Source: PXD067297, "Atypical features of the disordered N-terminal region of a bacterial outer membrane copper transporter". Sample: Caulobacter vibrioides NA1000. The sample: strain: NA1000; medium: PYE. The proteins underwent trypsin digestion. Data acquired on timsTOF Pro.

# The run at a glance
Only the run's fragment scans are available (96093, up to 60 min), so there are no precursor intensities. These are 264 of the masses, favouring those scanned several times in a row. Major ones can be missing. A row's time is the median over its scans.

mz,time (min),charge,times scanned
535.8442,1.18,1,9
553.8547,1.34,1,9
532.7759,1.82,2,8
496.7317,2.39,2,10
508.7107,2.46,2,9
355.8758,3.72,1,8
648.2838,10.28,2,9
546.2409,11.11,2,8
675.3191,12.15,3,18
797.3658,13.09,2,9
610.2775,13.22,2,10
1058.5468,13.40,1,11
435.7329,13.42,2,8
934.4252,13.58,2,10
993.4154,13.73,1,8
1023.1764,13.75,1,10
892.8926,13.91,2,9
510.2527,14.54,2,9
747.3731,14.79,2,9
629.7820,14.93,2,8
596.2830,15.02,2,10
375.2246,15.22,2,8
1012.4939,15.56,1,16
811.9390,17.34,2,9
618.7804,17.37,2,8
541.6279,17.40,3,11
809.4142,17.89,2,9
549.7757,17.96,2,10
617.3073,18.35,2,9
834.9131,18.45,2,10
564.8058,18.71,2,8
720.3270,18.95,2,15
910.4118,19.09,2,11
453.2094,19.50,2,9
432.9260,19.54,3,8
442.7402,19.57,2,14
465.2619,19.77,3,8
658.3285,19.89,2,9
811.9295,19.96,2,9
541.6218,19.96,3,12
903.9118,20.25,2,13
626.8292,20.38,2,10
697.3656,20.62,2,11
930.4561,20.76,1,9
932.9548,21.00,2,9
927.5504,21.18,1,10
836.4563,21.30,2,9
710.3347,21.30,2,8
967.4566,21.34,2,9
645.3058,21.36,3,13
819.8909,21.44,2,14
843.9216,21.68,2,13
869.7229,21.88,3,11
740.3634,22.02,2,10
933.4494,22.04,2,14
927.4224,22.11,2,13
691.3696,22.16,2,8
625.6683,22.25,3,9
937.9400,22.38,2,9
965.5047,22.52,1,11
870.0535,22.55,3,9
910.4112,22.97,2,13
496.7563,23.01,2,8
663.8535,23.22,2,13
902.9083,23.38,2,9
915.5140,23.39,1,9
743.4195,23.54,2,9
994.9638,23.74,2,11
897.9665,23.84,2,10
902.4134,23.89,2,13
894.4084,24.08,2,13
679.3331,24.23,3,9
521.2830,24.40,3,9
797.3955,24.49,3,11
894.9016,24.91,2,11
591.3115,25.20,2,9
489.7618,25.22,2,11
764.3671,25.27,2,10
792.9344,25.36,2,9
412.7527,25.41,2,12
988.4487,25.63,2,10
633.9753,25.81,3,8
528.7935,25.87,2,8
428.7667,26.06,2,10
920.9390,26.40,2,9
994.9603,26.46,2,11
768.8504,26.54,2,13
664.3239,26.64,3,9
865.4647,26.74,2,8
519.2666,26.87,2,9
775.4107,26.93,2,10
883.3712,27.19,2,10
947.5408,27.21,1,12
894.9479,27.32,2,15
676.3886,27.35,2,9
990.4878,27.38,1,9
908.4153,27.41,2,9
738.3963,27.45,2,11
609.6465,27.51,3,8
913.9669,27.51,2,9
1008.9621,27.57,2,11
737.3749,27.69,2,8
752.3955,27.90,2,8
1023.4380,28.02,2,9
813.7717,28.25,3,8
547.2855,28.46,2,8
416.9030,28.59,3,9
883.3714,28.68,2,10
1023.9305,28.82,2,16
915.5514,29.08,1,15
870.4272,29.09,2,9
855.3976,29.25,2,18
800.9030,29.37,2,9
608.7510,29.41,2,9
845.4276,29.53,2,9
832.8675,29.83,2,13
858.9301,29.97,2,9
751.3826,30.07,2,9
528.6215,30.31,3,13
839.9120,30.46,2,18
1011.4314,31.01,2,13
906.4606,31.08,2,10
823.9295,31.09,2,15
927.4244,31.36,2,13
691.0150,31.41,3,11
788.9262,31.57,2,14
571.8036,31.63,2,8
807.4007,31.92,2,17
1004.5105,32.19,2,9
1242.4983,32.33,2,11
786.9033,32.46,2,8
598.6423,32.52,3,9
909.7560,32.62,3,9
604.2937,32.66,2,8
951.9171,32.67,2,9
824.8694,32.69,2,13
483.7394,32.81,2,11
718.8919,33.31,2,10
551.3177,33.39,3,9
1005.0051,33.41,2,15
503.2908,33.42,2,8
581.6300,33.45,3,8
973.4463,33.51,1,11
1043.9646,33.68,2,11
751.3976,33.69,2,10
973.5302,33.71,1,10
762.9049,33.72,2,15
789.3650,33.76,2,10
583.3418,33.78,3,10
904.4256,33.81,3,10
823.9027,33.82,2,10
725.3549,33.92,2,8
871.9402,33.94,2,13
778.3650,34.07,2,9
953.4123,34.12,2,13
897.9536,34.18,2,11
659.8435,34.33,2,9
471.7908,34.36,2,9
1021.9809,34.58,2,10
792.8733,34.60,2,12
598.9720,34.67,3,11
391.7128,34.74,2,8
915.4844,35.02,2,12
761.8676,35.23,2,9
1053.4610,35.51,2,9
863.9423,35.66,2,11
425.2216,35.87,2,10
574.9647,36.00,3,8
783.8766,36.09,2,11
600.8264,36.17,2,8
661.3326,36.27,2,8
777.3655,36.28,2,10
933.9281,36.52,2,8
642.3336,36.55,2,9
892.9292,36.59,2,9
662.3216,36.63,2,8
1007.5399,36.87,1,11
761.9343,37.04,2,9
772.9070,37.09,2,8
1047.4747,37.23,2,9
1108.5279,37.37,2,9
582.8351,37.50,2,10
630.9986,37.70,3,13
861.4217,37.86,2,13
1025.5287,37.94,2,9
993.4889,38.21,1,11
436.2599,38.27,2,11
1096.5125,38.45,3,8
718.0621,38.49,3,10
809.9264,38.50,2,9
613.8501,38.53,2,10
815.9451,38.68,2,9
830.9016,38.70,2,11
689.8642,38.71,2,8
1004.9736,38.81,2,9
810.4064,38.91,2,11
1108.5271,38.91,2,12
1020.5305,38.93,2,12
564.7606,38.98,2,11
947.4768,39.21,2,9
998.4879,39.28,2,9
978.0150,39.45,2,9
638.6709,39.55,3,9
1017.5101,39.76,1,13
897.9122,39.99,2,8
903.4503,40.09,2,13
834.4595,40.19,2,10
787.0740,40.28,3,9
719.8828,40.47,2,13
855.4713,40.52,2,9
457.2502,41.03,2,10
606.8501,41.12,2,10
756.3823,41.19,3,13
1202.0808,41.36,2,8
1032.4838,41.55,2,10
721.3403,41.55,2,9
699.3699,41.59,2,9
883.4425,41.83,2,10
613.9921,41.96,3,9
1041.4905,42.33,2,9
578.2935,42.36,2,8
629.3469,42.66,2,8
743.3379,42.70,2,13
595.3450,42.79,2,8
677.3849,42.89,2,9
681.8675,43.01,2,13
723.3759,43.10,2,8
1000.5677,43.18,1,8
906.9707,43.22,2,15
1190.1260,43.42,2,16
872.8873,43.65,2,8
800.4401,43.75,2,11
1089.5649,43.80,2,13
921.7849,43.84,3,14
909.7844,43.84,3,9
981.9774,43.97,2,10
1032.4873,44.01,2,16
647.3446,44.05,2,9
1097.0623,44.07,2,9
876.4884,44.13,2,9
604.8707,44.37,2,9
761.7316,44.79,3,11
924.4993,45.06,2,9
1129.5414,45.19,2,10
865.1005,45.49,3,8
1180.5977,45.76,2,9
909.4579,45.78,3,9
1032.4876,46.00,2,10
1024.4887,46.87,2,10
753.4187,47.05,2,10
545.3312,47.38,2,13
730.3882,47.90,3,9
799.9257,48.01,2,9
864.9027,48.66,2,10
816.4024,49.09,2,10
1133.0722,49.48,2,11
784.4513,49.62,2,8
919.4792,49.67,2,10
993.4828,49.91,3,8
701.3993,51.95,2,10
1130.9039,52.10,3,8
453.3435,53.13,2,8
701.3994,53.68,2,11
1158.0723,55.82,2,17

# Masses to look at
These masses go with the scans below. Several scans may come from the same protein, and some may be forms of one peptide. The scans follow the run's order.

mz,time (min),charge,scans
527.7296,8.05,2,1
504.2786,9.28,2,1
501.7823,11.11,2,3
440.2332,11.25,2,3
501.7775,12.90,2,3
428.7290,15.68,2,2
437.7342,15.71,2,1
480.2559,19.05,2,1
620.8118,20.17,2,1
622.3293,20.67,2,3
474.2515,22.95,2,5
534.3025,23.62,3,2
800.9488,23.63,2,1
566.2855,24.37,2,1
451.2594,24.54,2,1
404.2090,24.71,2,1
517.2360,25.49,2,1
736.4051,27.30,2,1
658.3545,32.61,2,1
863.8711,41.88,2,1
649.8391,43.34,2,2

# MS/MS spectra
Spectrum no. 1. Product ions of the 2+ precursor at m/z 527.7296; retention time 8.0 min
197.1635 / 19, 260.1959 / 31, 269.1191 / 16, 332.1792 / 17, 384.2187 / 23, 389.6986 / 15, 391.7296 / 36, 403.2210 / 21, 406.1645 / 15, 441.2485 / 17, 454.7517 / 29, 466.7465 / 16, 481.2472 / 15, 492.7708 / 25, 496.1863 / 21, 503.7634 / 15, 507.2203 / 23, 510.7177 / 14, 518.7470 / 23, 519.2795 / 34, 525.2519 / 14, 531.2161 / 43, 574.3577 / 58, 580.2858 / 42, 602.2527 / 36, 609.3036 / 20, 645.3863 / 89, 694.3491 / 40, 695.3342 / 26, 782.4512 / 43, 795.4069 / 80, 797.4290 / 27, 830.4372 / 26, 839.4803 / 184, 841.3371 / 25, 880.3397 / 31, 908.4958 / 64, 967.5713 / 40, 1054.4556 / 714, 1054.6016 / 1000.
Proposed peptide: GRDSDAYDR
Chance of being right: 0.90
Interpreted peaks:
197.1635 / 19 <unknown>, 260.1959 / 31 <unknown>, 269.1191 / 16 <unknown>, 332.1792 / 17 <unknown>, 384.2187 / 23 <unknown>, 389.6986 / 15 <unknown>, 391.7296 / 36 <unknown>, 403.2210 / 21 <unknown>, 406.1645 / 15 <unknown>, 441.2485 / 17 <unknown>, 454.7517 / 29 <unknown>, 466.7465 / 16 <unknown>, 481.2472 / 15 <unknown>, 492.7708 / 25 <unknown>, 496.1863 / 21 <unknown>, 503.7634 / 15 <unknown>, 507.2203 / 23 <y4-NH3>, 510.7177 / 14 <unknown>, 518.7470 / 23 <unknown>, 519.2795 / 34 <unknown>, 525.2519 / 14 <unknown>, 531.2161 / 43 <b5>, 574.3577 / 58 <unknown>, 580.2858 / 42 <unknown>, 602.2527 / 36 <b6>, 609.3036 / 20 <unknown>, 645.3863 / 89 <unknown>, 694.3491 / 40 <unknown>, 695.3342 / 26 <unknown>, 782.4512 / 43 <unknown>, 795.4069 / 80 <unknown>, 797.4290 / 27 <unknown>, 830.4372 / 26 <unknown>, 839.4803 / 184 <unknown>, 841.3371 / 25 <y7>, 880.3397 / 31 <b8>, 908.4958 / 64 <unknown>, 967.5713 / 40 <unknown>, 1054.4556 / 714 <p>, 1054.6016 / 1000 <unknown>.
Probable second peptide in the scan: SKGHAQSVIK [z=2] - 260.20: y2, 574.36: y5, 782.45: y7, 795.41: b8, 908.50: b9, 967.57: y9

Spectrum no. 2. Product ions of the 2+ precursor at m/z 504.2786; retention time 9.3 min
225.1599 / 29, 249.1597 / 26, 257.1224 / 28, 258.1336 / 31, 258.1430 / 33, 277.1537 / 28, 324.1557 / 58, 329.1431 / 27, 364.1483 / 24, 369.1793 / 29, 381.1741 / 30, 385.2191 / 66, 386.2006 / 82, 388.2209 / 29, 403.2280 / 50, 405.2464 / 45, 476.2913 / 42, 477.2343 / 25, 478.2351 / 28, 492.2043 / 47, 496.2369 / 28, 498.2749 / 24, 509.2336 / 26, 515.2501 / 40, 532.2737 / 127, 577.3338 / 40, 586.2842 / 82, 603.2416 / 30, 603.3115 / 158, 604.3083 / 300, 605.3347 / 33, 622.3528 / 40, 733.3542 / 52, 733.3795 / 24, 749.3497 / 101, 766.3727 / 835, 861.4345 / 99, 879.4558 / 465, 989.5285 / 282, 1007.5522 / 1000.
Proposed peptide: KLYAEQQK
Chance of being right: 0.99
Interpreted peaks:
225.1599 / 29 <b2-NH3>, 249.1597 / 26 <internal LY-CO>, 257.1224 / 28 <internal QQ>, 258.1336 / 31 <unknown>, 258.1430 / 33 <y2-NH3>, 277.1537 / 28 <internal LY>, 324.1557 / 58 <unknown>, 329.1431 / 27 <internal AEQ>, 364.1483 / 24 <internal YAE>, 369.1793 / 29 <unknown>, 381.1741 / 30 <unknown>, 385.2191 / 66 <y3-H2O>, 386.2006 / 82 <y3-NH3>, 388.2209 / 29 <b3-NH3>, 403.2280 / 50 <y3>, 405.2464 / 45 <b3>, 476.2913 / 42 <b4>, 477.2343 / 25 <internal LYAE>, 478.2351 / 28 <unknown>, 492.2043 / 47 <unknown>, 496.2369 / 28 <unknown>, 498.2749 / 24 <unknown>, 509.2336 / 26 <unknown>, 515.2501 / 40 <y4-NH3>, 532.2737 / 127 <y4>, 577.3338 / 40 <a5>, 586.2842 / 82 <y5-NH3>, 603.2416 / 30 <unknown>, 603.3115 / 158 <y5>, 604.3083 / 300 <unknown>, 605.3347 / 33 <b5>, 622.3528 / 40 <unknown>, 733.3542 / 52 <unknown>, 733.3795 / 24 <b6>, 749.3497 / 101 <y6-NH3>, 766.3727 / 835 <y6>, 861.4345 / 99 <b7>, 879.4558 / 465 <y7>, 989.5285 / 282 <unknown>, 1007.5522 / 1000 <p>.

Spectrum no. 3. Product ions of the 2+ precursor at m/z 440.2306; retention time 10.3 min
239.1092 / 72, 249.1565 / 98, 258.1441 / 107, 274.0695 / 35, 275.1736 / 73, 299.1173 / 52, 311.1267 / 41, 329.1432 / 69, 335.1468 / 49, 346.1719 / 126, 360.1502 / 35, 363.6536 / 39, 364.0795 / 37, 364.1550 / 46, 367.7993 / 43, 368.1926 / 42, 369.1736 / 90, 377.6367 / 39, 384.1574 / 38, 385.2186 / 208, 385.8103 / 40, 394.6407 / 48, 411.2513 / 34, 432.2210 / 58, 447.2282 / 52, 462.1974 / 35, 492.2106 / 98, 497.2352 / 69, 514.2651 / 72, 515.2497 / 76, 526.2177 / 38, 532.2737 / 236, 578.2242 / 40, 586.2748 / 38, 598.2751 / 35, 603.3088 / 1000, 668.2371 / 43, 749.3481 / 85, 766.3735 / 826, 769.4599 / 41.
Against scan 2, the neutral mass is about 128.10 Da lighter. Shared peaks include scan 2's y4, y5 and y6.
Proposed peptide: LYAEQQK
Chance of being right: 0.99
Interpreted peaks:
239.1092 / 72 <unknown>, 249.1565 / 98 <a2>, 258.1441 / 107 <y2-NH3>, 274.0695 / 35 <unknown>, 275.1736 / 73 <y2>, 299.1173 / 52 <unknown>, 311.1267 / 41 <unknown>, 329.1432 / 69 <internal AEQ>, 335.1468 / 49 <unknown>, 346.1719 / 126 <unknown>, 360.1502 / 35 <unknown>, 363.6536 / 39 <unknown>, 364.0795 / 37 <unknown>, 364.1550 / 46 <unknown>, 367.7993 / 43 <unknown>, 368.1926 / 42 <unknown>, 369.1736 / 90 <unknown>, 377.6367 / 39 <unknown>, 384.1574 / 38 <unknown>, 385.2186 / 208 <y3-H2O>, 385.8103 / 40 <unknown>, 394.6407 / 48 <unknown>, 411.2513 / 34 <unknown>, 432.2210 / 58 <unknown>, 447.2282 / 52 <unknown>, 462.1974 / 35 <unknown>, 492.2106 / 98 <internal YAEQ>, 497.2352 / 69 <unknown>, 514.2651 / 72 <y4-H2O>, 515.2497 / 76 <y4-NH3>, 526.2177 / 38 <unknown>, 532.2737 / 236 <y4>, 578.2242 / 40 <unknown>, 586.2748 / 38 <y5-NH3>, 598.2751 / 35 <unknown>, 603.3088 / 1000 <y5>, 668.2371 / 43 <unknown>, 749.3481 / 85 <y6-NH3>, 766.3735 / 826 <y6>, 769.4599 / 41 <unknown>.

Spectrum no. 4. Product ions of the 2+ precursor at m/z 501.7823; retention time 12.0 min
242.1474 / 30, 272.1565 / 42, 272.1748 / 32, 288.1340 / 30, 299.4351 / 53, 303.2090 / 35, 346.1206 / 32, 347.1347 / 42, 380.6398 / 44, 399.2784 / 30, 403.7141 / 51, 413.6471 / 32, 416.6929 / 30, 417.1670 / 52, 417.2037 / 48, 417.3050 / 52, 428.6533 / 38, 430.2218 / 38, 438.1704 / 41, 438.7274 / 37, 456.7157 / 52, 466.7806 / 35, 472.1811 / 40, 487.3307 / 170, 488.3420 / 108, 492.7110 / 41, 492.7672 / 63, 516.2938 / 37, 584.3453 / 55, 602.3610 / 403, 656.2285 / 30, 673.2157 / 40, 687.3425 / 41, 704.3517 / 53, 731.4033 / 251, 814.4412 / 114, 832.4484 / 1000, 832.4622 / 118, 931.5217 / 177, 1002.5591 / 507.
Proposed peptide: AVTEDAIRK
Chance of being right: 0.99
Interpreted peaks:
242.1474 / 30 <unknown>, 272.1565 / 42 <b3>, 272.1748 / 32 <unknown>, 288.1340 / 30 <unknown>, 299.4351 / 53 <unknown>, 303.2090 / 35 <y2>, 346.1206 / 32 <internal TED>, 347.1347 / 42 <unknown>, 380.6398 / 44 <unknown>, 399.2784 / 30 <y3-NH3>, 403.7141 / 51 <unknown>, 413.6471 / 32 <unknown>, 416.6929 / 30 <unknown>, 417.1670 / 52 <unknown>, 417.2037 / 48 <unknown>, 417.3050 / 52 <unknown>, 428.6533 / 38 <unknown>, 430.2218 / 38 <unknown>, 438.1704 / 41 <unknown>, 438.7274 / 37 <unknown>, 456.7157 / 52 <unknown>, 466.7806 / 35 <unknown>, 472.1811 / 40 <unknown>, 487.3307 / 170 <y4>, 488.3420 / 108 <unknown>, 492.7110 / 41 <unknown>, 492.7672 / 63 <unknown>, 516.2938 / 37 <unknown>, 584.3453 / 55 <y5-H2O>, 602.3610 / 403 <y5>, 656.2285 / 30 <unknown>, 673.2157 / 40 <unknown>, 687.3425 / 41 <unknown>, 704.3517 / 53 <unknown>, 731.4033 / 251 <y6>, 814.4412 / 114 <y7-H2O>, 832.4484 / 1000 <y7>, 832.4622 / 118 <unknown>, 931.5217 / 177 <y8>, 1002.5591 / 507 <p>.

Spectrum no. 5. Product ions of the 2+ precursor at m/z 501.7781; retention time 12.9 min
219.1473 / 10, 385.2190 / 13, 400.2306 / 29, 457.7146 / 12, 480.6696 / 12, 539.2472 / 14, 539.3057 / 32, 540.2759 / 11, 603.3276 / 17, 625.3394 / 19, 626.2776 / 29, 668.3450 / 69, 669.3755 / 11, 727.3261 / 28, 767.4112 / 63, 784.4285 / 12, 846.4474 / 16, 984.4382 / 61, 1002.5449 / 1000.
Proposed peptide: AFVERPQR
Chance of being right: 0.90
Interpreted peaks:
219.1473 / 10 <unknown>, 385.2190 / 13 <unknown>, 400.2306 / 29 <y3>, 457.7146 / 12 <unknown>, 480.6696 / 12 <unknown>, 539.2472 / 14 <unknown>, 539.3057 / 32 <y4-NH3>, 540.2759 / 11 <unknown>, 603.3276 / 17 <b5>, 625.3394 / 19 <unknown>, 626.2776 / 29 <unknown>, 668.3450 / 69 <y5-NH3>, 669.3755 / 11 <unknown>, 727.3261 / 28 <unknown>, 767.4112 / 63 <y6-NH3>, 784.4285 / 12 <y6>, 846.4474 / 16 <unknown>, 984.4382 / 61 <unknown>, 1002.5449 / 1000 <p>.

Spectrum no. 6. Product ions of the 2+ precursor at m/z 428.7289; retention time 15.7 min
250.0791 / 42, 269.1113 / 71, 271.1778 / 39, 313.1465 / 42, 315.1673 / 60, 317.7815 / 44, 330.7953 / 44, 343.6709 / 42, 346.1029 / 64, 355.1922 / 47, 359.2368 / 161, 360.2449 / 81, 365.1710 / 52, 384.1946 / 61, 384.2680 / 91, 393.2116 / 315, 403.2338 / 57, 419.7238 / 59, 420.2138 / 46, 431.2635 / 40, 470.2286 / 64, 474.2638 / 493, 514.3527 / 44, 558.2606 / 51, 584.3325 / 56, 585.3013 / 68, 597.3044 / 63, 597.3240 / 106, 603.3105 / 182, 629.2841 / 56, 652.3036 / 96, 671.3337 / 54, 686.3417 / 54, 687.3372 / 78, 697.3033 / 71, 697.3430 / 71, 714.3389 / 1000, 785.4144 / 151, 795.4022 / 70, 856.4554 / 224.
Proposed peptide: AVT(-h2o)EDAIR
Chance of being right: 0.85
Other possibilities: AVTE(-h2o)DAIR (0.05)
The doubt is over which residue is modified.
Interpreted peaks for the leading candidate:
250.0791 / 42 <unknown>, 269.1113 / 71 <unknown>, 271.1778 / 39 <y2-NH3>, 313.1465 / 42 <unknown>, 315.1673 / 60 <unknown>, 317.7815 / 44 <unknown>, 330.7953 / 44 <unknown>, 343.6709 / 42 <y6 2+>, 346.1029 / 64 <unknown>, 355.1922 / 47 <unknown>, 359.2368 / 161 <y3>, 360.2449 / 81 <unknown>, 365.1710 / 52 <unknown>, 384.1946 / 61 <unknown>, 384.2680 / 91 <unknown>, 393.2116 / 315 <y7 2+>, 403.2338 / 57 <unknown>, 419.7238 / 59 <p-H2O 2+>, 420.2138 / 46 <p-NH3 2+>, 431.2635 / 40 <unknown>, 470.2286 / 64 <unknown>, 474.2638 / 493 <y4>, 514.3527 / 44 <unknown>, 558.2606 / 51 <unknown>, 584.3325 / 56 <unknown>, 585.3013 / 68 <y5-H2O>, 597.3044 / 63 <unknown>, 597.3240 / 106 <unknown>, 603.3105 / 182 <y5>, 629.2841 / 56 <unknown>, 652.3036 / 96 <unknown>, 671.3337 / 54 <unknown>, 686.3417 / 54 <y6>, 687.3372 / 78 <unknown>, 697.3033 / 71 <unknown>, 697.3430 / 71 <unknown>, 714.3389 / 1000 <unknown>, 785.4144 / 151 <y7>, 795.4022 / 70 <unknown>, 856.4554 / 224 <unknown>.

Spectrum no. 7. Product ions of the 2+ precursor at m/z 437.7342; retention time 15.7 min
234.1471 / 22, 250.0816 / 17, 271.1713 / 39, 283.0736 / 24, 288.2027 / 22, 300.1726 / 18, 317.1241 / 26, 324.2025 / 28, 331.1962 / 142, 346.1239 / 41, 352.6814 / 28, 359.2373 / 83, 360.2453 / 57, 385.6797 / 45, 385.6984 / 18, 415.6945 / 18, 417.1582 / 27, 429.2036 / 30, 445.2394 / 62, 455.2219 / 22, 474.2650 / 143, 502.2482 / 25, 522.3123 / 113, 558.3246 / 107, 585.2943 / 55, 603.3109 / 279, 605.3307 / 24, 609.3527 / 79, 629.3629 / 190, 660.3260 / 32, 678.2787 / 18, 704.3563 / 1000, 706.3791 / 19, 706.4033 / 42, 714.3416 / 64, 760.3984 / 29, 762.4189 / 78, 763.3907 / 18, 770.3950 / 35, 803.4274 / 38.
Against scan 6, the neutral mass is about 18.01 Da heavier. Recurring here: scan 6's y3, y4 and y5. Shifted by that mass, divided by the ion's charge: that scan's y6 to 704.36, y6 2+ to 352.68, y7 to 803.43.
Proposed peptide: AVTEDAIR
Chance of being right: 0.99
Interpreted peaks:
234.1471 / 22 <unknown>, 250.0816 / 17 <unknown>, 271.1713 / 39 <y2-NH3>, 283.0736 / 24 <unknown>, 288.2027 / 22 <y2>, 300.1726 / 18 <unknown>, 317.1241 / 26 <unknown>, 324.2025 / 28 <unknown>, 331.1962 / 142 <unknown>, 346.1239 / 41 <internal TED>, 352.6814 / 28 <y6 2+>, 359.2373 / 83 <y3>, 360.2453 / 57 <unknown>, 385.6797 / 45 <unknown>, 385.6984 / 18 <unknown>, 415.6945 / 18 <unknown>, 417.1582 / 27 <internal TEDA>, 429.2036 / 30 <unknown>, 445.2394 / 62 <unknown>, 455.2219 / 22 <unknown>, 474.2650 / 143 <y4>, 502.2482 / 25 <unknown>, 522.3123 / 113 <unknown>, 558.3246 / 107 <unknown>, 585.2943 / 55 <y5-H2O>, 603.3109 / 279 <y5>, 605.3307 / 24 <unknown>, 609.3527 / 79 <unknown>, 629.3629 / 190 <unknown>, 660.3260 / 32 <unknown>, 678.2787 / 18 <unknown>, 704.3563 / 1000 <y6>, 706.3791 / 19 <unknown>, 706.4033 / 42 <unknown>, 714.3416 / 64 <unknown>, 760.3984 / 29 <unknown>, 762.4189 / 78 <unknown>, 763.3907 / 18 <unknown>, 770.3950 / 35 <unknown>, 803.4274 / 38 <y7>.

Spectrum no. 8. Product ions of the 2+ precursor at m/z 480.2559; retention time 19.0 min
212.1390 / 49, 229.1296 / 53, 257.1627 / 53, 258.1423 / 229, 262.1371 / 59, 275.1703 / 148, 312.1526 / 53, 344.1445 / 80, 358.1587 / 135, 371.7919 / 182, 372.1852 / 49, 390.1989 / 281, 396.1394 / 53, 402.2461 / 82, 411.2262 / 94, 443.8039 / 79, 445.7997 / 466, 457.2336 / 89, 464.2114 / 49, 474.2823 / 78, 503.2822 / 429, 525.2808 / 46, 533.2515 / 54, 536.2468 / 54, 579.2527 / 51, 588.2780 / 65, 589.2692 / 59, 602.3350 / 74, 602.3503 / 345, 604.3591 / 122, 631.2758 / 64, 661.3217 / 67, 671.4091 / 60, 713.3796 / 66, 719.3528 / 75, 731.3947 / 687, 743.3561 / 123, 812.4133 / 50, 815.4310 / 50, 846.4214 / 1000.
Proposed peptide: LDEVIDQK
Chance of being right: 0.99
Interpreted peaks:
212.1390 / 49 <unknown>, 229.1296 / 53 <unknown>, 257.1627 / 53 <y2-H2O>, 258.1423 / 229 <y2-NH3>, 262.1371 / 59 <unknown>, 275.1703 / 148 <y2>, 312.1526 / 53 <unknown>, 344.1445 / 80 <internal DEV>, 358.1587 / 135 <b3>, 371.7919 / 182 <unknown>, 372.1852 / 49 <y3-H2O>, 390.1989 / 281 <y3>, 396.1394 / 53 <unknown>, 402.2461 / 82 <unknown>, 411.2262 / 94 <unknown>, 443.8039 / 79 <unknown>, 445.7997 / 466 <unknown>, 457.2336 / 89 <b4>, 464.2114 / 49 <unknown>, 474.2823 / 78 <unknown>, 503.2822 / 429 <y4>, 525.2808 / 46 <unknown>, 533.2515 / 54 <unknown>, 536.2468 / 54 <unknown>, 579.2527 / 51 <unknown>, 588.2780 / 65 <unknown>, 589.2692 / 59 <unknown>, 602.3350 / 74 <unknown>, 602.3503 / 345 <y5>, 604.3591 / 122 <unknown>, 631.2758 / 64 <unknown>, 661.3217 / 67 <unknown>, 671.4091 / 60 <unknown>, 713.3796 / 66 <y6-H2O>, 719.3528 / 75 <unknown>, 731.3947 / 687 <y6>, 743.3561 / 123 <unknown>, 812.4133 / 50 <unknown>, 815.4310 / 50 <unknown>, 846.4214 / 1000 <y7>.

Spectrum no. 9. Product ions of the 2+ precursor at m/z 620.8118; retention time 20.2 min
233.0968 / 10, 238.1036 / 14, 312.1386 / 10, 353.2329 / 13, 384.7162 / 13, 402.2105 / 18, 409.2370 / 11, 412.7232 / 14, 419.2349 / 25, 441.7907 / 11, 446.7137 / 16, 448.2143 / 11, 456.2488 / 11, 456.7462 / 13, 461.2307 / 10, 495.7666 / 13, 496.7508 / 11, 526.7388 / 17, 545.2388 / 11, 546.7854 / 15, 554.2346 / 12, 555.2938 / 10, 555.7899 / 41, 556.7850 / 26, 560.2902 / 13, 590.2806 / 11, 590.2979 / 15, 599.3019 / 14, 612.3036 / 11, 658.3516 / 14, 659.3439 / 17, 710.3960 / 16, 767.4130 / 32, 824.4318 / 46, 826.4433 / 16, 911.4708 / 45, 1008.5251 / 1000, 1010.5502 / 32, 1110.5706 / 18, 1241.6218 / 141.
Proposed peptide: not identified

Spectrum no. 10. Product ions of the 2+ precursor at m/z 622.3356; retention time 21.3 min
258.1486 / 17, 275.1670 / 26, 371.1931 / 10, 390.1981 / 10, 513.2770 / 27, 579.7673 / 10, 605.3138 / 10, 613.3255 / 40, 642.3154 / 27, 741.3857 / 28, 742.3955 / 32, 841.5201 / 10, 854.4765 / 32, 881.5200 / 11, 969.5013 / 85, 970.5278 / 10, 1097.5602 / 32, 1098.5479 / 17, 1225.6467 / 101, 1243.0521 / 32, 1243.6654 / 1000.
Against scan 8, this peptide measures about 284.16 Da heavier. Recurring here: that scan's y2 and y3. Moved by the same mass: scan 8's b3 to 642.32 (b5 here), b4 to 741.39 (b6 here).
Proposed peptide: QRLDEVIDQK
Chance of being right: 0.99
Interpreted peaks:
258.1486 / 17 <y2-NH3>, 275.1670 / 26 <y2>, 371.1931 / 10 <b6 2+>, 390.1981 / 10 <y3>, 513.2770 / 27 <b4>, 579.7673 / 10 <unknown>, 605.3138 / 10 <unknown>, 613.3255 / 40 <p-H2O 2+>, 642.3154 / 27 <b5>, 741.3857 / 28 <b6>, 742.3955 / 32 <unknown>, 841.5201 / 10 <unknown>, 854.4765 / 32 <b7>, 881.5200 / 11 <unknown>, 969.5013 / 85 <b8>, 970.5278 / 10 <unknown>, 1097.5602 / 32 <b9>, 1098.5479 / 17 <unknown>, 1225.6467 / 101 <unknown>, 1243.0521 / 32 <unknown>, 1243.6654 / 1000 <p>.

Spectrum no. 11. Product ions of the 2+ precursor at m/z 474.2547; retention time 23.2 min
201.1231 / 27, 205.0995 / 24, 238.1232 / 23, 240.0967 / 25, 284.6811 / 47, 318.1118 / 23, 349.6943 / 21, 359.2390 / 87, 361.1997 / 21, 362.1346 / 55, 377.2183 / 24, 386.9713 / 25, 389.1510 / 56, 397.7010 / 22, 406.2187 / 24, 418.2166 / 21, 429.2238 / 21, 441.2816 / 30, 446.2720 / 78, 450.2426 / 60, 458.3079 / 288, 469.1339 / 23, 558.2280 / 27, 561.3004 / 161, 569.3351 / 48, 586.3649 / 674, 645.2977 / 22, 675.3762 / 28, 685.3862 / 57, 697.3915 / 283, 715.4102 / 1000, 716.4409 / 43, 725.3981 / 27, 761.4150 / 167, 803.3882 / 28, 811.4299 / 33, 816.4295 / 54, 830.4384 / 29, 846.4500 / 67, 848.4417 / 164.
Proposed peptide: TMEQVLAR
Chance of being right: 0.99
Interpreted peaks:
201.1231 / 27 <unknown>, 205.0995 / 24 <a2>, 238.1232 / 23 <unknown>, 240.0967 / 25 <unknown>, 284.6811 / 47 <unknown>, 318.1118 / 23 <unknown>, 349.6943 / 21 <y6-NH3 2+>, 359.2390 / 87 <y3>, 361.1997 / 21 <unknown>, 362.1346 / 55 <b3>, 377.2183 / 24 <unknown>, 386.9713 / 25 <unknown>, 389.1510 / 56 <internal MEQ>, 397.7010 / 22 <unknown>, 406.2187 / 24 <unknown>, 418.2166 / 21 <unknown>, 429.2238 / 21 <unknown>, 441.2816 / 30 <y4-NH3>, 446.2720 / 78 <unknown>, 450.2426 / 60 <unknown>, 458.3079 / 288 <y4>, 469.1339 / 23 <unknown>, 558.2280 / 27 <unknown>, 561.3004 / 161 <unknown>, 569.3351 / 48 <y5-NH3>, 586.3649 / 674 <y5>, 645.2977 / 22 <unknown>, 675.3762 / 28 <unknown>, 685.3862 / 57 <unknown>, 697.3915 / 283 <y6-H2O>, 715.4102 / 1000 <y6>, 716.4409 / 43 <unknown>, 725.3981 / 27 <unknown>, 761.4150 / 167 <unknown>, 803.3882 / 28 <unknown>, 811.4299 / 33 <unknown>, 816.4295 / 54 <unknown>, 830.4384 / 29 <unknown>, 846.4500 / 67 <y7>, 848.4417 / 164 <unknown>.
Probable second peptide in the scan: VSSLDASLR [z=2] - 446.27: y4, 561.30: y5, 761.42: y7, 848.44: y8

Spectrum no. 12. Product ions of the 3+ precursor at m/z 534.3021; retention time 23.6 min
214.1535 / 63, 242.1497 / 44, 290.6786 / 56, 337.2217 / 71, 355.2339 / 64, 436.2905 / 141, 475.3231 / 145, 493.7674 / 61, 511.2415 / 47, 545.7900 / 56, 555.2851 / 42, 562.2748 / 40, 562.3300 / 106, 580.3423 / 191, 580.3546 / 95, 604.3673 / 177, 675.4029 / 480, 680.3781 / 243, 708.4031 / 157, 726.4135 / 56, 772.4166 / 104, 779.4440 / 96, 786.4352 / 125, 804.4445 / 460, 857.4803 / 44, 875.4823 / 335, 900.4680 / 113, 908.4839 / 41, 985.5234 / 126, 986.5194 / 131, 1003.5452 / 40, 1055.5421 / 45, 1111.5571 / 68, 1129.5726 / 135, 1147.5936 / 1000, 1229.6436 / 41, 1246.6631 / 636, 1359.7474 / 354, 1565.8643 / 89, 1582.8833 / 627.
Proposed peptide: QILVGSQAEAESIKK
Chance of being right: 0.50
Other possibilities: QIIVGSQAEAESIKK (0.50)
Leucine and isoleucine cannot be told apart here.
Interpreted peaks for the leading candidate:
214.1535 / 63 <a2>, 242.1497 / 44 <b2>, 290.6786 / 56 <unknown>, 337.2217 / 71 <b3-H2O>, 355.2339 / 64 <b3>, 436.2905 / 141 <b4-H2O>, 475.3231 / 145 <y4>, 493.7674 / 61 <unknown>, 511.2415 / 47 <unknown>, 545.7900 / 56 <y10 2+>, 555.2851 / 42 <unknown>, 562.2748 / 40 <unknown>, 562.3300 / 106 <unknown>, 580.3423 / 191 <b6-H2O>, 580.3546 / 95 <unknown>, 604.3673 / 177 <y5>, 675.4029 / 480 <y6>, 680.3781 / 243 <y13 2+>, 708.4031 / 157 <b7-H2O>, 726.4135 / 56 <b7>, 772.4166 / 104 <unknown>, 779.4440 / 96 <b8-H2O>, 786.4352 / 125 <y7-H2O>, 804.4445 / 460 <y7>, 857.4803 / 44 <unknown>, 875.4823 / 335 <y8>, 900.4680 / 113 <unknown>, 908.4839 / 41 <b9-H2O>, 985.5234 / 126 <y9-H2O>, 986.5194 / 131 <y9-NH3>, 1003.5452 / 40 <y9>, 1055.5421 / 45 <unknown>, 1111.5571 / 68 <unknown>, 1129.5726 / 135 <unknown>, 1147.5936 / 1000 <y11>, 1229.6436 / 41 <y12-NH3>, 1246.6631 / 636 <y12>, 1359.7474 / 354 <y13>, 1565.8643 / 89 <unknown>, 1582.8833 / 627 <unknown>.

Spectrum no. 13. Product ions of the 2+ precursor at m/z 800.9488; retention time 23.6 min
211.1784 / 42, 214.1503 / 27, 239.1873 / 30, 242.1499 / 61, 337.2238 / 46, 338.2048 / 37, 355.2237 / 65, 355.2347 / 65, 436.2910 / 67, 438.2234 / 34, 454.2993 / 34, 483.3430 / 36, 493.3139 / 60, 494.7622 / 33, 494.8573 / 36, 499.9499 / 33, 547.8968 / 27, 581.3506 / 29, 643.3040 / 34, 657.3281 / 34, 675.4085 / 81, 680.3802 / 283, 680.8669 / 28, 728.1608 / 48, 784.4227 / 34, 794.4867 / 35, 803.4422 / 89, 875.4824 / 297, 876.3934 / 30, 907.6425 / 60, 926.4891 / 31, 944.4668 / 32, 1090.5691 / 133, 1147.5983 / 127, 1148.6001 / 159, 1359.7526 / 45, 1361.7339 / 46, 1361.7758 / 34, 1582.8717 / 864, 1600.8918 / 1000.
Proposed peptide: QILVGSQAEAESIKK
Chance of being right: 0.45
Other possibilities: QIIVGSQAEAESIKK (0.45)
Leucine and isoleucine cannot be told apart here.
Interpreted peaks for the leading candidate:
211.1784 / 42 <unknown>, 214.1503 / 27 <unknown>, 239.1873 / 30 <unknown>, 242.1499 / 61 <b2>, 337.2238 / 46 <b3-H2O>, 338.2048 / 37 <b3-NH3>, 355.2237 / 65 <unknown>, 355.2347 / 65 <b3>, 436.2910 / 67 <b4-H2O>, 438.2234 / 34 <unknown>, 454.2993 / 34 <b4>, 483.3430 / 36 <unknown>, 493.3139 / 60 <b5-H2O>, 494.7622 / 33 <unknown>, 494.8573 / 36 <unknown>, 499.9499 / 33 <unknown>, 547.8968 / 27 <unknown>, 581.3506 / 29 <unknown>, 643.3040 / 34 <unknown>, 657.3281 / 34 <unknown>, 675.4085 / 81 <y6>, 680.3802 / 283 <y13 2+>, 680.8669 / 28 <unknown>, 728.1608 / 48 <unknown>, 784.4227 / 34 <unknown>, 794.4867 / 35 <unknown>, 803.4422 / 89 <unknown>, 875.4824 / 297 <y8>, 876.3934 / 30 <unknown>, 907.6425 / 60 <unknown>, 926.4891 / 31 <b9>, 944.4668 / 32 <unknown>, 1090.5691 / 133 <y10>, 1147.5983 / 127 <y11>, 1148.6001 / 159 <y11 isotope>, 1359.7526 / 45 <y13>, 1361.7339 / 46 <unknown>, 1361.7758 / 34 <unknown>, 1582.8717 / 864 <unknown>, 1600.8918 / 1000 <p>.

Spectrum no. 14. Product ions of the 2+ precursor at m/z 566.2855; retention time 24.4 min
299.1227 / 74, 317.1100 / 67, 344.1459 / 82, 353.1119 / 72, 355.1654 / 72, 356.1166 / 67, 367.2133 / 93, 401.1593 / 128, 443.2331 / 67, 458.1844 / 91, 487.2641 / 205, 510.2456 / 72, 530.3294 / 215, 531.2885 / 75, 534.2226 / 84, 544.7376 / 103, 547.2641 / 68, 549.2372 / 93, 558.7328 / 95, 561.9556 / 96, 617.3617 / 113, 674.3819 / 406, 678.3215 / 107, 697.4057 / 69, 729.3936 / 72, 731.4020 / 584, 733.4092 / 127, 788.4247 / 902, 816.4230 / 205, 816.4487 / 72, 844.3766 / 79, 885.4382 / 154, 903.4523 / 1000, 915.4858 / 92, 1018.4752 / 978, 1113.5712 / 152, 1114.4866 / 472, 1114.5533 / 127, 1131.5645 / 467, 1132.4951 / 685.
Proposed peptide: LDDGGGSELIR
Chance of being right: 0.99
Interpreted peaks:
299.1227 / 74 <unknown>, 317.1100 / 67 <unknown>, 344.1459 / 82 <b3>, 353.1119 / 72 <unknown>, 355.1654 / 72 <unknown>, 356.1166 / 67 <unknown>, 367.2133 / 93 <unknown>, 401.1593 / 128 <unknown>, 443.2331 / 67 <unknown>, 458.1844 / 91 <b5>, 487.2641 / 205 <unknown>, 510.2456 / 72 <unknown>, 530.3294 / 215 <y4>, 531.2885 / 75 <unknown>, 534.2226 / 84 <unknown>, 544.7376 / 103 <unknown>, 547.2641 / 68 <unknown>, 549.2372 / 93 <unknown>, 558.7328 / 95 <unknown>, 561.9556 / 96 <unknown>, 617.3617 / 113 <y5>, 674.3819 / 406 <y6>, 678.3215 / 107 <unknown>, 697.4057 / 69 <unknown>, 729.3936 / 72 <unknown>, 731.4020 / 584 <y7>, 733.4092 / 127 <unknown>, 788.4247 / 902 <y8>, 816.4230 / 205 <unknown>, 816.4487 / 72 <unknown>, 844.3766 / 79 <b9>, 885.4382 / 154 <y9-H2O>, 903.4523 / 1000 <y9>, 915.4858 / 92 <unknown>, 1018.4752 / 978 <y10>, 1113.5712 / 152 <unknown>, 1114.4866 / 472 <unknown>, 1114.5533 / 127 <unknown>, 1131.5645 / 467 <p>, 1132.4951 / 685 <unknown>.
Probable second peptide in the scan: MSVSEIPTNR [z=2] - 487.26: y4, 534.22: b5, 816.42: y7, 915.49: y8

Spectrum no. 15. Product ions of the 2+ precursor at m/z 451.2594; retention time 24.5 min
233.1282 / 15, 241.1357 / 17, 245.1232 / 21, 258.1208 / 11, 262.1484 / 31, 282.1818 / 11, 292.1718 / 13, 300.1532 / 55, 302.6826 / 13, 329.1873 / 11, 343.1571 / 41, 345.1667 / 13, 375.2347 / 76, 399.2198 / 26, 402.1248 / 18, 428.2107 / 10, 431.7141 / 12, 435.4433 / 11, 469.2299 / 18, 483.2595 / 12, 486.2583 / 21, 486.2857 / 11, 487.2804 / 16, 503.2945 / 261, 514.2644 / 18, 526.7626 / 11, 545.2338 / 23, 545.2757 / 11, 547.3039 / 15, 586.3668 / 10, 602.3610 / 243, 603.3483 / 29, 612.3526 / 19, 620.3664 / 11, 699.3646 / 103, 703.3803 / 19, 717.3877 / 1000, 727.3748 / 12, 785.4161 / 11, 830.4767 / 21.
Proposed peptide: AIDVQISR
Chance of being right: 0.99
Interpreted peaks:
233.1282 / 15 <unknown>, 241.1357 / 17 <unknown>, 245.1232 / 21 <y2-NH3>, 258.1208 / 11 <unknown>, 262.1484 / 31 <y2>, 282.1818 / 11 <unknown>, 292.1718 / 13 <unknown>, 300.1532 / 55 <b3>, 302.6826 / 13 <unknown>, 329.1873 / 11 <unknown>, 343.1571 / 41 <unknown>, 345.1667 / 13 <unknown>, 375.2347 / 76 <y3>, 399.2198 / 26 <b4>, 402.1248 / 18 <unknown>, 428.2107 / 10 <unknown>, 431.7141 / 12 <unknown>, 435.4433 / 11 <unknown>, 469.2299 / 18 <unknown>, 483.2595 / 12 <unknown>, 486.2583 / 21 <y4-NH3>, 486.2857 / 11 <unknown>, 487.2804 / 16 <unknown>, 503.2945 / 261 <y4>, 514.2644 / 18 <unknown>, 526.7626 / 11 <unknown>, 545.2338 / 23 <unknown>, 545.2757 / 11 <unknown>, 547.3039 / 15 <unknown>, 586.3668 / 10 <unknown>, 602.3610 / 243 <y5>, 603.3483 / 29 <unknown>, 612.3526 / 19 <unknown>, 620.3664 / 11 <unknown>, 699.3646 / 103 <y6-H2O>, 703.3803 / 19 <unknown>, 717.3877 / 1000 <y6>, 727.3748 / 12 <unknown>, 785.4161 / 11 <unknown>, 830.4767 / 21 <y7>.

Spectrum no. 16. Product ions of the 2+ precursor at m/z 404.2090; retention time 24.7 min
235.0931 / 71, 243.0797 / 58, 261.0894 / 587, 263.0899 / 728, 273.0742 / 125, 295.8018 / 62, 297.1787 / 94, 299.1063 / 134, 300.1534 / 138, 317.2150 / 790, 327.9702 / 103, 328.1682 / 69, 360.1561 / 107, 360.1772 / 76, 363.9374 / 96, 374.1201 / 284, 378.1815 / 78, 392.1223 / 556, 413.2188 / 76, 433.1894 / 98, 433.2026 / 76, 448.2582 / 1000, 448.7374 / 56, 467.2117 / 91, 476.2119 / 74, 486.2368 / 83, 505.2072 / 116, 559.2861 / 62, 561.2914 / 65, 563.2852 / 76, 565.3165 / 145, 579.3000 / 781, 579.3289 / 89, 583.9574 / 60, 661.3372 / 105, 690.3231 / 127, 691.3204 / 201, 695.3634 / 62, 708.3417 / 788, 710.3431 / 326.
Proposed peptide: VEMMIGK
Chance of being right: 0.98
Interpreted peaks:
235.0931 / 71 <internal MM-CO>, 243.0797 / 58 <internal EM-H2O>, 261.0894 / 587 <internal EM>, 263.0899 / 728 <internal MM>, 273.0742 / 125 <unknown>, 295.8018 / 62 <unknown>, 297.1787 / 94 <unknown>, 299.1063 / 134 <unknown>, 300.1534 / 138 <unknown>, 317.2150 / 790 <y3>, 327.9702 / 103 <unknown>, 328.1682 / 69 <unknown>, 360.1561 / 107 <b3>, 360.1772 / 76 <unknown>, 363.9374 / 96 <unknown>, 374.1201 / 284 <unknown>, 378.1815 / 78 <unknown>, 392.1223 / 556 <unknown>, 413.2188 / 76 <unknown>, 433.1894 / 98 <unknown>, 433.2026 / 76 <unknown>, 448.2582 / 1000 <y4>, 448.7374 / 56 <unknown>, 467.2117 / 91 <unknown>, 476.2119 / 74 <unknown>, 486.2368 / 83 <unknown>, 505.2072 / 116 <unknown>, 559.2861 / 62 <unknown>, 561.2914 / 65 <unknown>, 563.2852 / 76 <unknown>, 565.3165 / 145 <unknown>, 579.3000 / 781 <y5>, 579.3289 / 89 <unknown>, 583.9574 / 60 <unknown>, 661.3372 / 105 <unknown>, 690.3231 / 127 <y6-H2O>, 691.3204 / 201 <y6-NH3>, 695.3634 / 62 <unknown>, 708.3417 / 788 <y6>, 710.3431 / 326 <unknown>.

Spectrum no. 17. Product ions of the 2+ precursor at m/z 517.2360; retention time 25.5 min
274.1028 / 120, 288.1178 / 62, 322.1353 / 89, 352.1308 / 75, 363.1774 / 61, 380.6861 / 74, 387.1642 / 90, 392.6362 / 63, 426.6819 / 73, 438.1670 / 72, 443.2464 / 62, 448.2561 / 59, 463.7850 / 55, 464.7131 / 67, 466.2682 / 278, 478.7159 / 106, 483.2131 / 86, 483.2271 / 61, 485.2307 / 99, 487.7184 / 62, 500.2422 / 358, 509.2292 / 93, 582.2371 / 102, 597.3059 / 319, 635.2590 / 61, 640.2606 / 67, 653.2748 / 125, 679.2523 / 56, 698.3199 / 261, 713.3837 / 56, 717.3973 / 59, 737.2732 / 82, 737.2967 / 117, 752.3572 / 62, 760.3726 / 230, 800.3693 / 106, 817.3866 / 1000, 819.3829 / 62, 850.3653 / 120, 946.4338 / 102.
Proposed peptide: SEGYMFTAK
Chance of being right: 0.99
Interpreted peaks:
274.1028 / 120 <b3>, 288.1178 / 62 <unknown>, 322.1353 / 89 <unknown>, 352.1308 / 75 <internal GYM>, 363.1774 / 61 <unknown>, 380.6861 / 74 <y6 2+>, 387.1642 / 90 <unknown>, 392.6362 / 63 <unknown>, 426.6819 / 73 <unknown>, 438.1670 / 72 <unknown>, 443.2464 / 62 <unknown>, 448.2561 / 59 <y4-H2O>, 463.7850 / 55 <unknown>, 464.7131 / 67 <y8-H2O 2+>, 466.2682 / 278 <y4>, 478.7159 / 106 <unknown>, 483.2131 / 86 <unknown>, 483.2271 / 61 <unknown>, 485.2307 / 99 <unknown>, 487.7184 / 62 <unknown>, 500.2422 / 358 <unknown>, 509.2292 / 93 <unknown>, 582.2371 / 102 <unknown>, 597.3059 / 319 <y5>, 635.2590 / 61 <unknown>, 640.2606 / 67 <unknown>, 653.2748 / 125 <unknown>, 679.2523 / 56 <unknown>, 698.3199 / 261 <unknown>, 713.3837 / 56 <unknown>, 717.3973 / 59 <unknown>, 737.2732 / 82 <unknown>, 737.2967 / 117 <unknown>, 752.3572 / 62 <unknown>, 760.3726 / 230 <y6>, 800.3693 / 106 <y7-NH3>, 817.3866 / 1000 <y7>, 819.3829 / 62 <unknown>, 850.3653 / 120 <unknown>, 946.4338 / 102 <y8>.

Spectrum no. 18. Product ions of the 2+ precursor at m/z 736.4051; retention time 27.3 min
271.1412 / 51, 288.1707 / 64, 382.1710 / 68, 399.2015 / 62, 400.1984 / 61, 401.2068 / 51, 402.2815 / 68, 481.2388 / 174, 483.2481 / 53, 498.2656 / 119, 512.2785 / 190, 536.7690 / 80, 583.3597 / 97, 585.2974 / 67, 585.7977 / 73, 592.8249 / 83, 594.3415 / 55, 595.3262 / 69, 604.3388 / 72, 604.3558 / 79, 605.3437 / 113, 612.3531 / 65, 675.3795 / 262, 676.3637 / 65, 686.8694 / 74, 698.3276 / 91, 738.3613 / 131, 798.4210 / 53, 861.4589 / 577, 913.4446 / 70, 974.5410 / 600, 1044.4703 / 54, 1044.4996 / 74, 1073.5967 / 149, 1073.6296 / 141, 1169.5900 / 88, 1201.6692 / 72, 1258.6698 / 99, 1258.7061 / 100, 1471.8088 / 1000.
Proposed peptide: VNGQVIWASDVKR
Chance of being right: 0.99
Interpreted peaks:
271.1412 / 51 <b3>, 288.1707 / 64 <unknown>, 382.1710 / 68 <b4-NH3>, 399.2015 / 62 <b4>, 400.1984 / 61 <unknown>, 401.2068 / 51 <unknown>, 402.2815 / 68 <y3>, 481.2388 / 174 <b5-NH3>, 483.2481 / 53 <unknown>, 498.2656 / 119 <b5>, 512.2785 / 190 <unknown>, 536.7690 / 80 <unknown>, 583.3597 / 97 <unknown>, 585.2974 / 67 <unknown>, 585.7977 / 73 <unknown>, 592.8249 / 83 <y10-NH3 2+>, 594.3415 / 55 <unknown>, 595.3262 / 69 <unknown>, 604.3388 / 72 <y5>, 604.3558 / 79 <unknown>, 605.3437 / 113 <unknown>, 612.3531 / 65 <unknown>, 675.3795 / 262 <y6>, 676.3637 / 65 <unknown>, 686.8694 / 74 <y12 2+>, 698.3276 / 91 <unknown>, 738.3613 / 131 <unknown>, 798.4210 / 53 <unknown>, 861.4589 / 577 <y7>, 913.4446 / 70 <unknown>, 974.5410 / 600 <y8>, 1044.4703 / 54 <unknown>, 1044.4996 / 74 <unknown>, 1073.5967 / 149 <y9>, 1073.6296 / 141 <unknown>, 1169.5900 / 88 <b11>, 1201.6692 / 72 <y10>, 1258.6698 / 99 <unknown>, 1258.7061 / 100 <y11>, 1471.8088 / 1000 <p>.

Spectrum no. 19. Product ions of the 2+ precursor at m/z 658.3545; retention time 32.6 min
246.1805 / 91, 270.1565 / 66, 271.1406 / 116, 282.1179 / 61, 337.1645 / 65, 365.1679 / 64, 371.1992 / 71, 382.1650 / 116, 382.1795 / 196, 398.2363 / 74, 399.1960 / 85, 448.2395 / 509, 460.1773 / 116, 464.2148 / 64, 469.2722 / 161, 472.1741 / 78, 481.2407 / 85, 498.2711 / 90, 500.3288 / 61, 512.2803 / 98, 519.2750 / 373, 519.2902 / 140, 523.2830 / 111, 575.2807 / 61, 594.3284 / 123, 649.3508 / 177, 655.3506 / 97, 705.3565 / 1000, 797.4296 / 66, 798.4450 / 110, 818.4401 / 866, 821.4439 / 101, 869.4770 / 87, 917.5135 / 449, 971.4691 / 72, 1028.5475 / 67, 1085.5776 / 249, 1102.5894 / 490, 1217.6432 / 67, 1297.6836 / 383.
Relative to scan 18, this peptide measures about 156.10 Da lighter. Recurring here: scan 18's b3, b4 and b5. Shifted by that mass: that scan's y3 to 246.18 (y2 here), y5 to 448.24 (y4 here), y6 to 519.28 (y5 here), y7 to 705.36 (y6 here), y8 to 818.44 (y7 here).
Proposed peptide: VNGQVIWASDVK
Chance of being right: 0.99
Interpreted peaks:
246.1805 / 91 <y2>, 270.1565 / 66 <unknown>, 271.1406 / 116 <b3>, 282.1179 / 61 <unknown>, 337.1645 / 65 <unknown>, 365.1679 / 64 <unknown>, 371.1992 / 71 <unknown>, 382.1650 / 116 <b4-NH3>, 382.1795 / 196 <unknown>, 398.2363 / 74 <internal GQVI>, 399.1960 / 85 <b4>, 448.2395 / 509 <y4>, 460.1773 / 116 <unknown>, 464.2148 / 64 <unknown>, 469.2722 / 161 <unknown>, 472.1741 / 78 <unknown>, 481.2407 / 85 <b5-NH3>, 498.2711 / 90 <b5>, 500.3288 / 61 <unknown>, 512.2803 / 98 <unknown>, 519.2750 / 373 <y5>, 519.2902 / 140 <unknown>, 523.2830 / 111 <y9 2+>, 575.2807 / 61 <unknown>, 594.3284 / 123 <b6-NH3>, 649.3508 / 177 <p-H2O 2+>, 655.3506 / 97 <unknown>, 705.3565 / 1000 <y6>, 797.4296 / 66 <b7>, 798.4450 / 110 <unknown>, 818.4401 / 866 <y7>, 821.4439 / 101 <unknown>, 869.4770 / 87 <unknown>, 917.5135 / 449 <y8>, 971.4691 / 72 <unknown>, 1028.5475 / 67 <y9-NH3>, 1085.5776 / 249 <y10-NH3>, 1102.5894 / 490 <y10>, 1217.6432 / 67 <unknown>, 1297.6836 / 383 <unknown>.

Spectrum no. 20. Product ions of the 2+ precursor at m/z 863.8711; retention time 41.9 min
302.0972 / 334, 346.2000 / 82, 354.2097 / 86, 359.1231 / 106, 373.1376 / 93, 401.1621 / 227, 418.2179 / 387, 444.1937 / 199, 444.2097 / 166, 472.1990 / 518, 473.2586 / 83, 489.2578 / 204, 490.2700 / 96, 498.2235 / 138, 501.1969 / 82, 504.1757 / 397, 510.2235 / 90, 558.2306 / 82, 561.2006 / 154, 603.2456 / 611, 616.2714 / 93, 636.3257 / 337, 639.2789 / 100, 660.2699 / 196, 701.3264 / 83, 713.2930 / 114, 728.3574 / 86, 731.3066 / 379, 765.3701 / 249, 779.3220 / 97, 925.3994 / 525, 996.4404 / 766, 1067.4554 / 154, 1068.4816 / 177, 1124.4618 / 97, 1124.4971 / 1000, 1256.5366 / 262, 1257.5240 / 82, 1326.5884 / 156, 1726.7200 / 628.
Proposed peptide: AVDDAMGAAC(cam)EFAGWR
Chance of being right: 0.99
Interpreted peaks:
302.0972 / 334 <internal DDA>, 346.2000 / 82 <unknown>, 354.2097 / 86 <unknown>, 359.1231 / 106 <unknown>, 373.1376 / 93 <unknown>, 401.1621 / 227 <b4>, 418.2179 / 387 <y3>, 444.1937 / 199 <unknown>, 444.2097 / 166 <a5>, 472.1990 / 518 <b5>, 473.2586 / 83 <unknown>, 489.2578 / 204 <y4>, 490.2700 / 96 <unknown>, 498.2235 / 138 <unknown>, 501.1969 / 82 <unknown>, 504.1757 / 397 <unknown>, 510.2235 / 90 <unknown>, 558.2306 / 82 <unknown>, 561.2006 / 154 <unknown>, 603.2456 / 611 <b6>, 616.2714 / 93 <unknown>, 636.3257 / 337 <y5>, 639.2789 / 100 <unknown>, 660.2699 / 196 <b7>, 701.3264 / 83 <unknown>, 713.2930 / 114 <b8-H2O>, 728.3574 / 86 <unknown>, 731.3066 / 379 <b8>, 765.3701 / 249 <y6>, 779.3220 / 97 <unknown>, 925.3994 / 525 <y7>, 996.4404 / 766 <y8>, 1067.4554 / 154 <y9>, 1068.4816 / 177 <unknown>, 1124.4618 / 97 <unknown>, 1124.4971 / 1000 <y10>, 1256.5366 / 262 <unknown>, 1257.5240 / 82 <unknown>, 1326.5884 / 156 <y12>, 1726.7200 / 628 <unknown>.

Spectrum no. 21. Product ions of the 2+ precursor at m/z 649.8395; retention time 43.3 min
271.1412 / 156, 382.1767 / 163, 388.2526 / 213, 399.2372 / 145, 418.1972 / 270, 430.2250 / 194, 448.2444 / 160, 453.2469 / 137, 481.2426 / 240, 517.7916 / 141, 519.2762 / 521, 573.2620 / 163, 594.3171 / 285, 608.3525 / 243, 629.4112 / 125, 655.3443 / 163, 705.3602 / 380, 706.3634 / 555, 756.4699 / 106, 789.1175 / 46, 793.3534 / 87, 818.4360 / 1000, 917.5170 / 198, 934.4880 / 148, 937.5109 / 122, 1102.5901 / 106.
Against scan 19, this peptide measures about 17.03 Da lighter. Shared peaks include that scan's y4, y5, y6, y7, y8 and y10. Moved by the same mass: that scan's b5 to 481.24.
Proposed peptide: VN(-nh3)GQVIWASDVK
Chance of being right: 0.70
Interpreted peaks:
271.1412 / 156 <unknown>, 382.1767 / 163 <b4>, 388.2526 / 213 <unknown>, 399.2372 / 145 <unknown>, 418.1972 / 270 <unknown>, 430.2250 / 194 <y4-H2O>, 448.2444 / 160 <y4>, 453.2469 / 137 <a5>, 481.2426 / 240 <b5>, 517.7916 / 141 <unknown>, 519.2762 / 521 <y5>, 573.2620 / 163 <unknown>, 594.3171 / 285 <b6>, 608.3525 / 243 <unknown>, 629.4112 / 125 <unknown>, 655.3443 / 163 <unknown>, 705.3602 / 380 <y6>, 706.3634 / 555 <unknown>, 756.4699 / 106 <unknown>, 789.1175 / 46 <unknown>, 793.3534 / 87 <unknown>, 818.4360 / 1000 <y7>, 917.5170 / 198 <y8>, 934.4880 / 148 <unknown>, 937.5109 / 122 <unknown>, 1102.5901 / 106 <y10>.

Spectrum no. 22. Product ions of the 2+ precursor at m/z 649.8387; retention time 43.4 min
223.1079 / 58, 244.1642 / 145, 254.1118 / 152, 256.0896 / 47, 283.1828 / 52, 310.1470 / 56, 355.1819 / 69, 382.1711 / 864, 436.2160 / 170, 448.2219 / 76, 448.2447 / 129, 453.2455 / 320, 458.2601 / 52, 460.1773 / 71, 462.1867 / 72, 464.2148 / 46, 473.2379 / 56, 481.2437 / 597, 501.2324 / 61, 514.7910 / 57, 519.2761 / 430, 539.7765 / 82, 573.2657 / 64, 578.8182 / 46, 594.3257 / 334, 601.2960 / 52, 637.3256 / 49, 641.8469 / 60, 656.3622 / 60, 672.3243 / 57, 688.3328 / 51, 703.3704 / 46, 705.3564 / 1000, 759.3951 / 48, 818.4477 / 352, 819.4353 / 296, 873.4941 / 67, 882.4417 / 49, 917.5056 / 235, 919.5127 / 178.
Relative to scan 19, the neutral mass is about 17.03 Da lighter. Shared peaks include scan 19's y4, y5, y6, y7 and y8. Moved by the same mass: scan 19's b3 to 254.11, b4 to 382.17, b5 to 481.24.
Proposed peptide: VN(-nh3)GQVIWASDVK
Chance of being right: 0.65
Other possibilities: VNGQ(-nh3)VIWASDVK (0.05)
The doubt is over which residue is modified.
Interpreted peaks for the leading candidate:
223.1079 / 58 <unknown>, 244.1642 / 145 <unknown>, 254.1118 / 152 <b3>, 256.0896 / 47 <unknown>, 283.1828 / 52 <unknown>, 310.1470 / 56 <unknown>, 355.1819 / 69 <unknown>, 382.1711 / 864 <b4>, 436.2160 / 170 <unknown>, 448.2219 / 76 <unknown>, 448.2447 / 129 <y4>, 453.2455 / 320 <a5>, 458.2601 / 52 <unknown>, 460.1773 / 71 <unknown>, 462.1867 / 72 <unknown>, 464.2148 / 46 <b5-NH3>, 473.2379 / 56 <unknown>, 481.2437 / 597 <b5>, 501.2324 / 61 <unknown>, 514.7910 / 57 <unknown>, 519.2761 / 430 <y5>, 539.7765 / 82 <unknown>, 573.2657 / 64 <unknown>, 578.8182 / 46 <unknown>, 594.3257 / 334 <b6>, 601.2960 / 52 <unknown>, 637.3256 / 49 <unknown>, 641.8469 / 60 <unknown>, 656.3622 / 60 <unknown>, 672.3243 / 57 <unknown>, 688.3328 / 51 <y6-NH3>, 703.3704 / 46 <unknown>, 705.3564 / 1000 <y6>, 759.3951 / 48 <unknown>, 818.4477 / 352 <y7>, 819.4353 / 296 <unknown>, 873.4941 / 67 <unknown>, 882.4417 / 49 <unknown>, 917.5056 / 235 <y8>, 919.5127 / 178 <unknown>.

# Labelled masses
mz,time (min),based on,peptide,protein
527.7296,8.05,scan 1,GRDSDAYDR,Regulatory protein VirG (A0A0H3C6V8)
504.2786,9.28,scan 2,KLYAEQQK,Parvulin-like PPIase (A0A0H3CAX1)
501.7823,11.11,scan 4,AVTEDAIRK,Parvulin-like PPIase (A0A0H3CAX1)
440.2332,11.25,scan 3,LYAEQQK,Parvulin-like PPIase (A0A0H3CAX1)
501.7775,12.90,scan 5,AFVERPQR,Regulatory protein VirG (A0A0H3C6V8)
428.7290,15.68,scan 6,AVT(-h2o)EDAIR (site uncertain),Parvulin-like PPIase (A0A0H3CAX1)
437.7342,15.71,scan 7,AVTEDAIR,Parvulin-like PPIase (A0A0H3CAX1)
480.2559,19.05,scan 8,LDEVIDQK,Parvulin-like PPIase (A0A0H3CAX1)
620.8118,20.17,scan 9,unlabelled,-
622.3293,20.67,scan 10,QRLDEVIDQK,Parvulin-like PPIase (A0A0H3CAX1)
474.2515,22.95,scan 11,TMEQVLAR,Regulatory protein VirG (A0A0H3C6V8)
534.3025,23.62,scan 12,QILVGSQAEAESIKK (I or L uncertain),Parvulin-like PPIase (A0A0H3CAX1)
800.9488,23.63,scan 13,QILVGSQAEAESIKK (I or L uncertain),Parvulin-like PPIase (A0A0H3CAX1)
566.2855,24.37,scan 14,LDDGGGSELIR,Regulatory protein VirG (A0A0H3C6V8)
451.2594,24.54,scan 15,AIDVQISR,Regulatory protein VirG (A0A0H3C6V8)
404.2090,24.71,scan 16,VEMMIGK,Parvulin-like PPIase (A0A0H3CAX1)
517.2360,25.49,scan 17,SEGYMFTAK,Regulatory protein VirG (A0A0H3C6V8)
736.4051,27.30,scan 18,VNGQVIWASDVKR,Parvulin-like PPIase (A0A0H3CAX1)
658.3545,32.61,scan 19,VNGQVIWASDVK,Parvulin-like PPIase (A0A0H3CAX1)
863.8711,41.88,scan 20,AVDDAMGAAC(cam)EFAGWR,Regulatory protein VirG (A0A0H3C6V8)
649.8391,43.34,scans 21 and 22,VN(-nh3)GQVIWASDVK (uncertain),"Parvulin-like PPIase (A0A0H3CAX1), if the peptide is right"

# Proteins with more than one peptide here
- Scans 1, 5, 11, 14, 15, 17 and 20: 7 peptides of Regulatory protein VirG (CCNA_01240, A0A0H3C6V8). These scans cover residues 54-61, 143-158, 186-193, 206-222, 227-237 and 241-249 of its 254 residues.
- Scans 2, 3, 4, 6, 7, 8, 10, 12, 13, 16, 18 and 19: 10 peptides of Parvulin-like PPIase (CCNA_03163, A0A0H3CAX1). These scans cover residues 45-57, 80-89, 130-145, 157-171 and 278-284 of its 323 residues. Scans 21 and 22 may belong here too.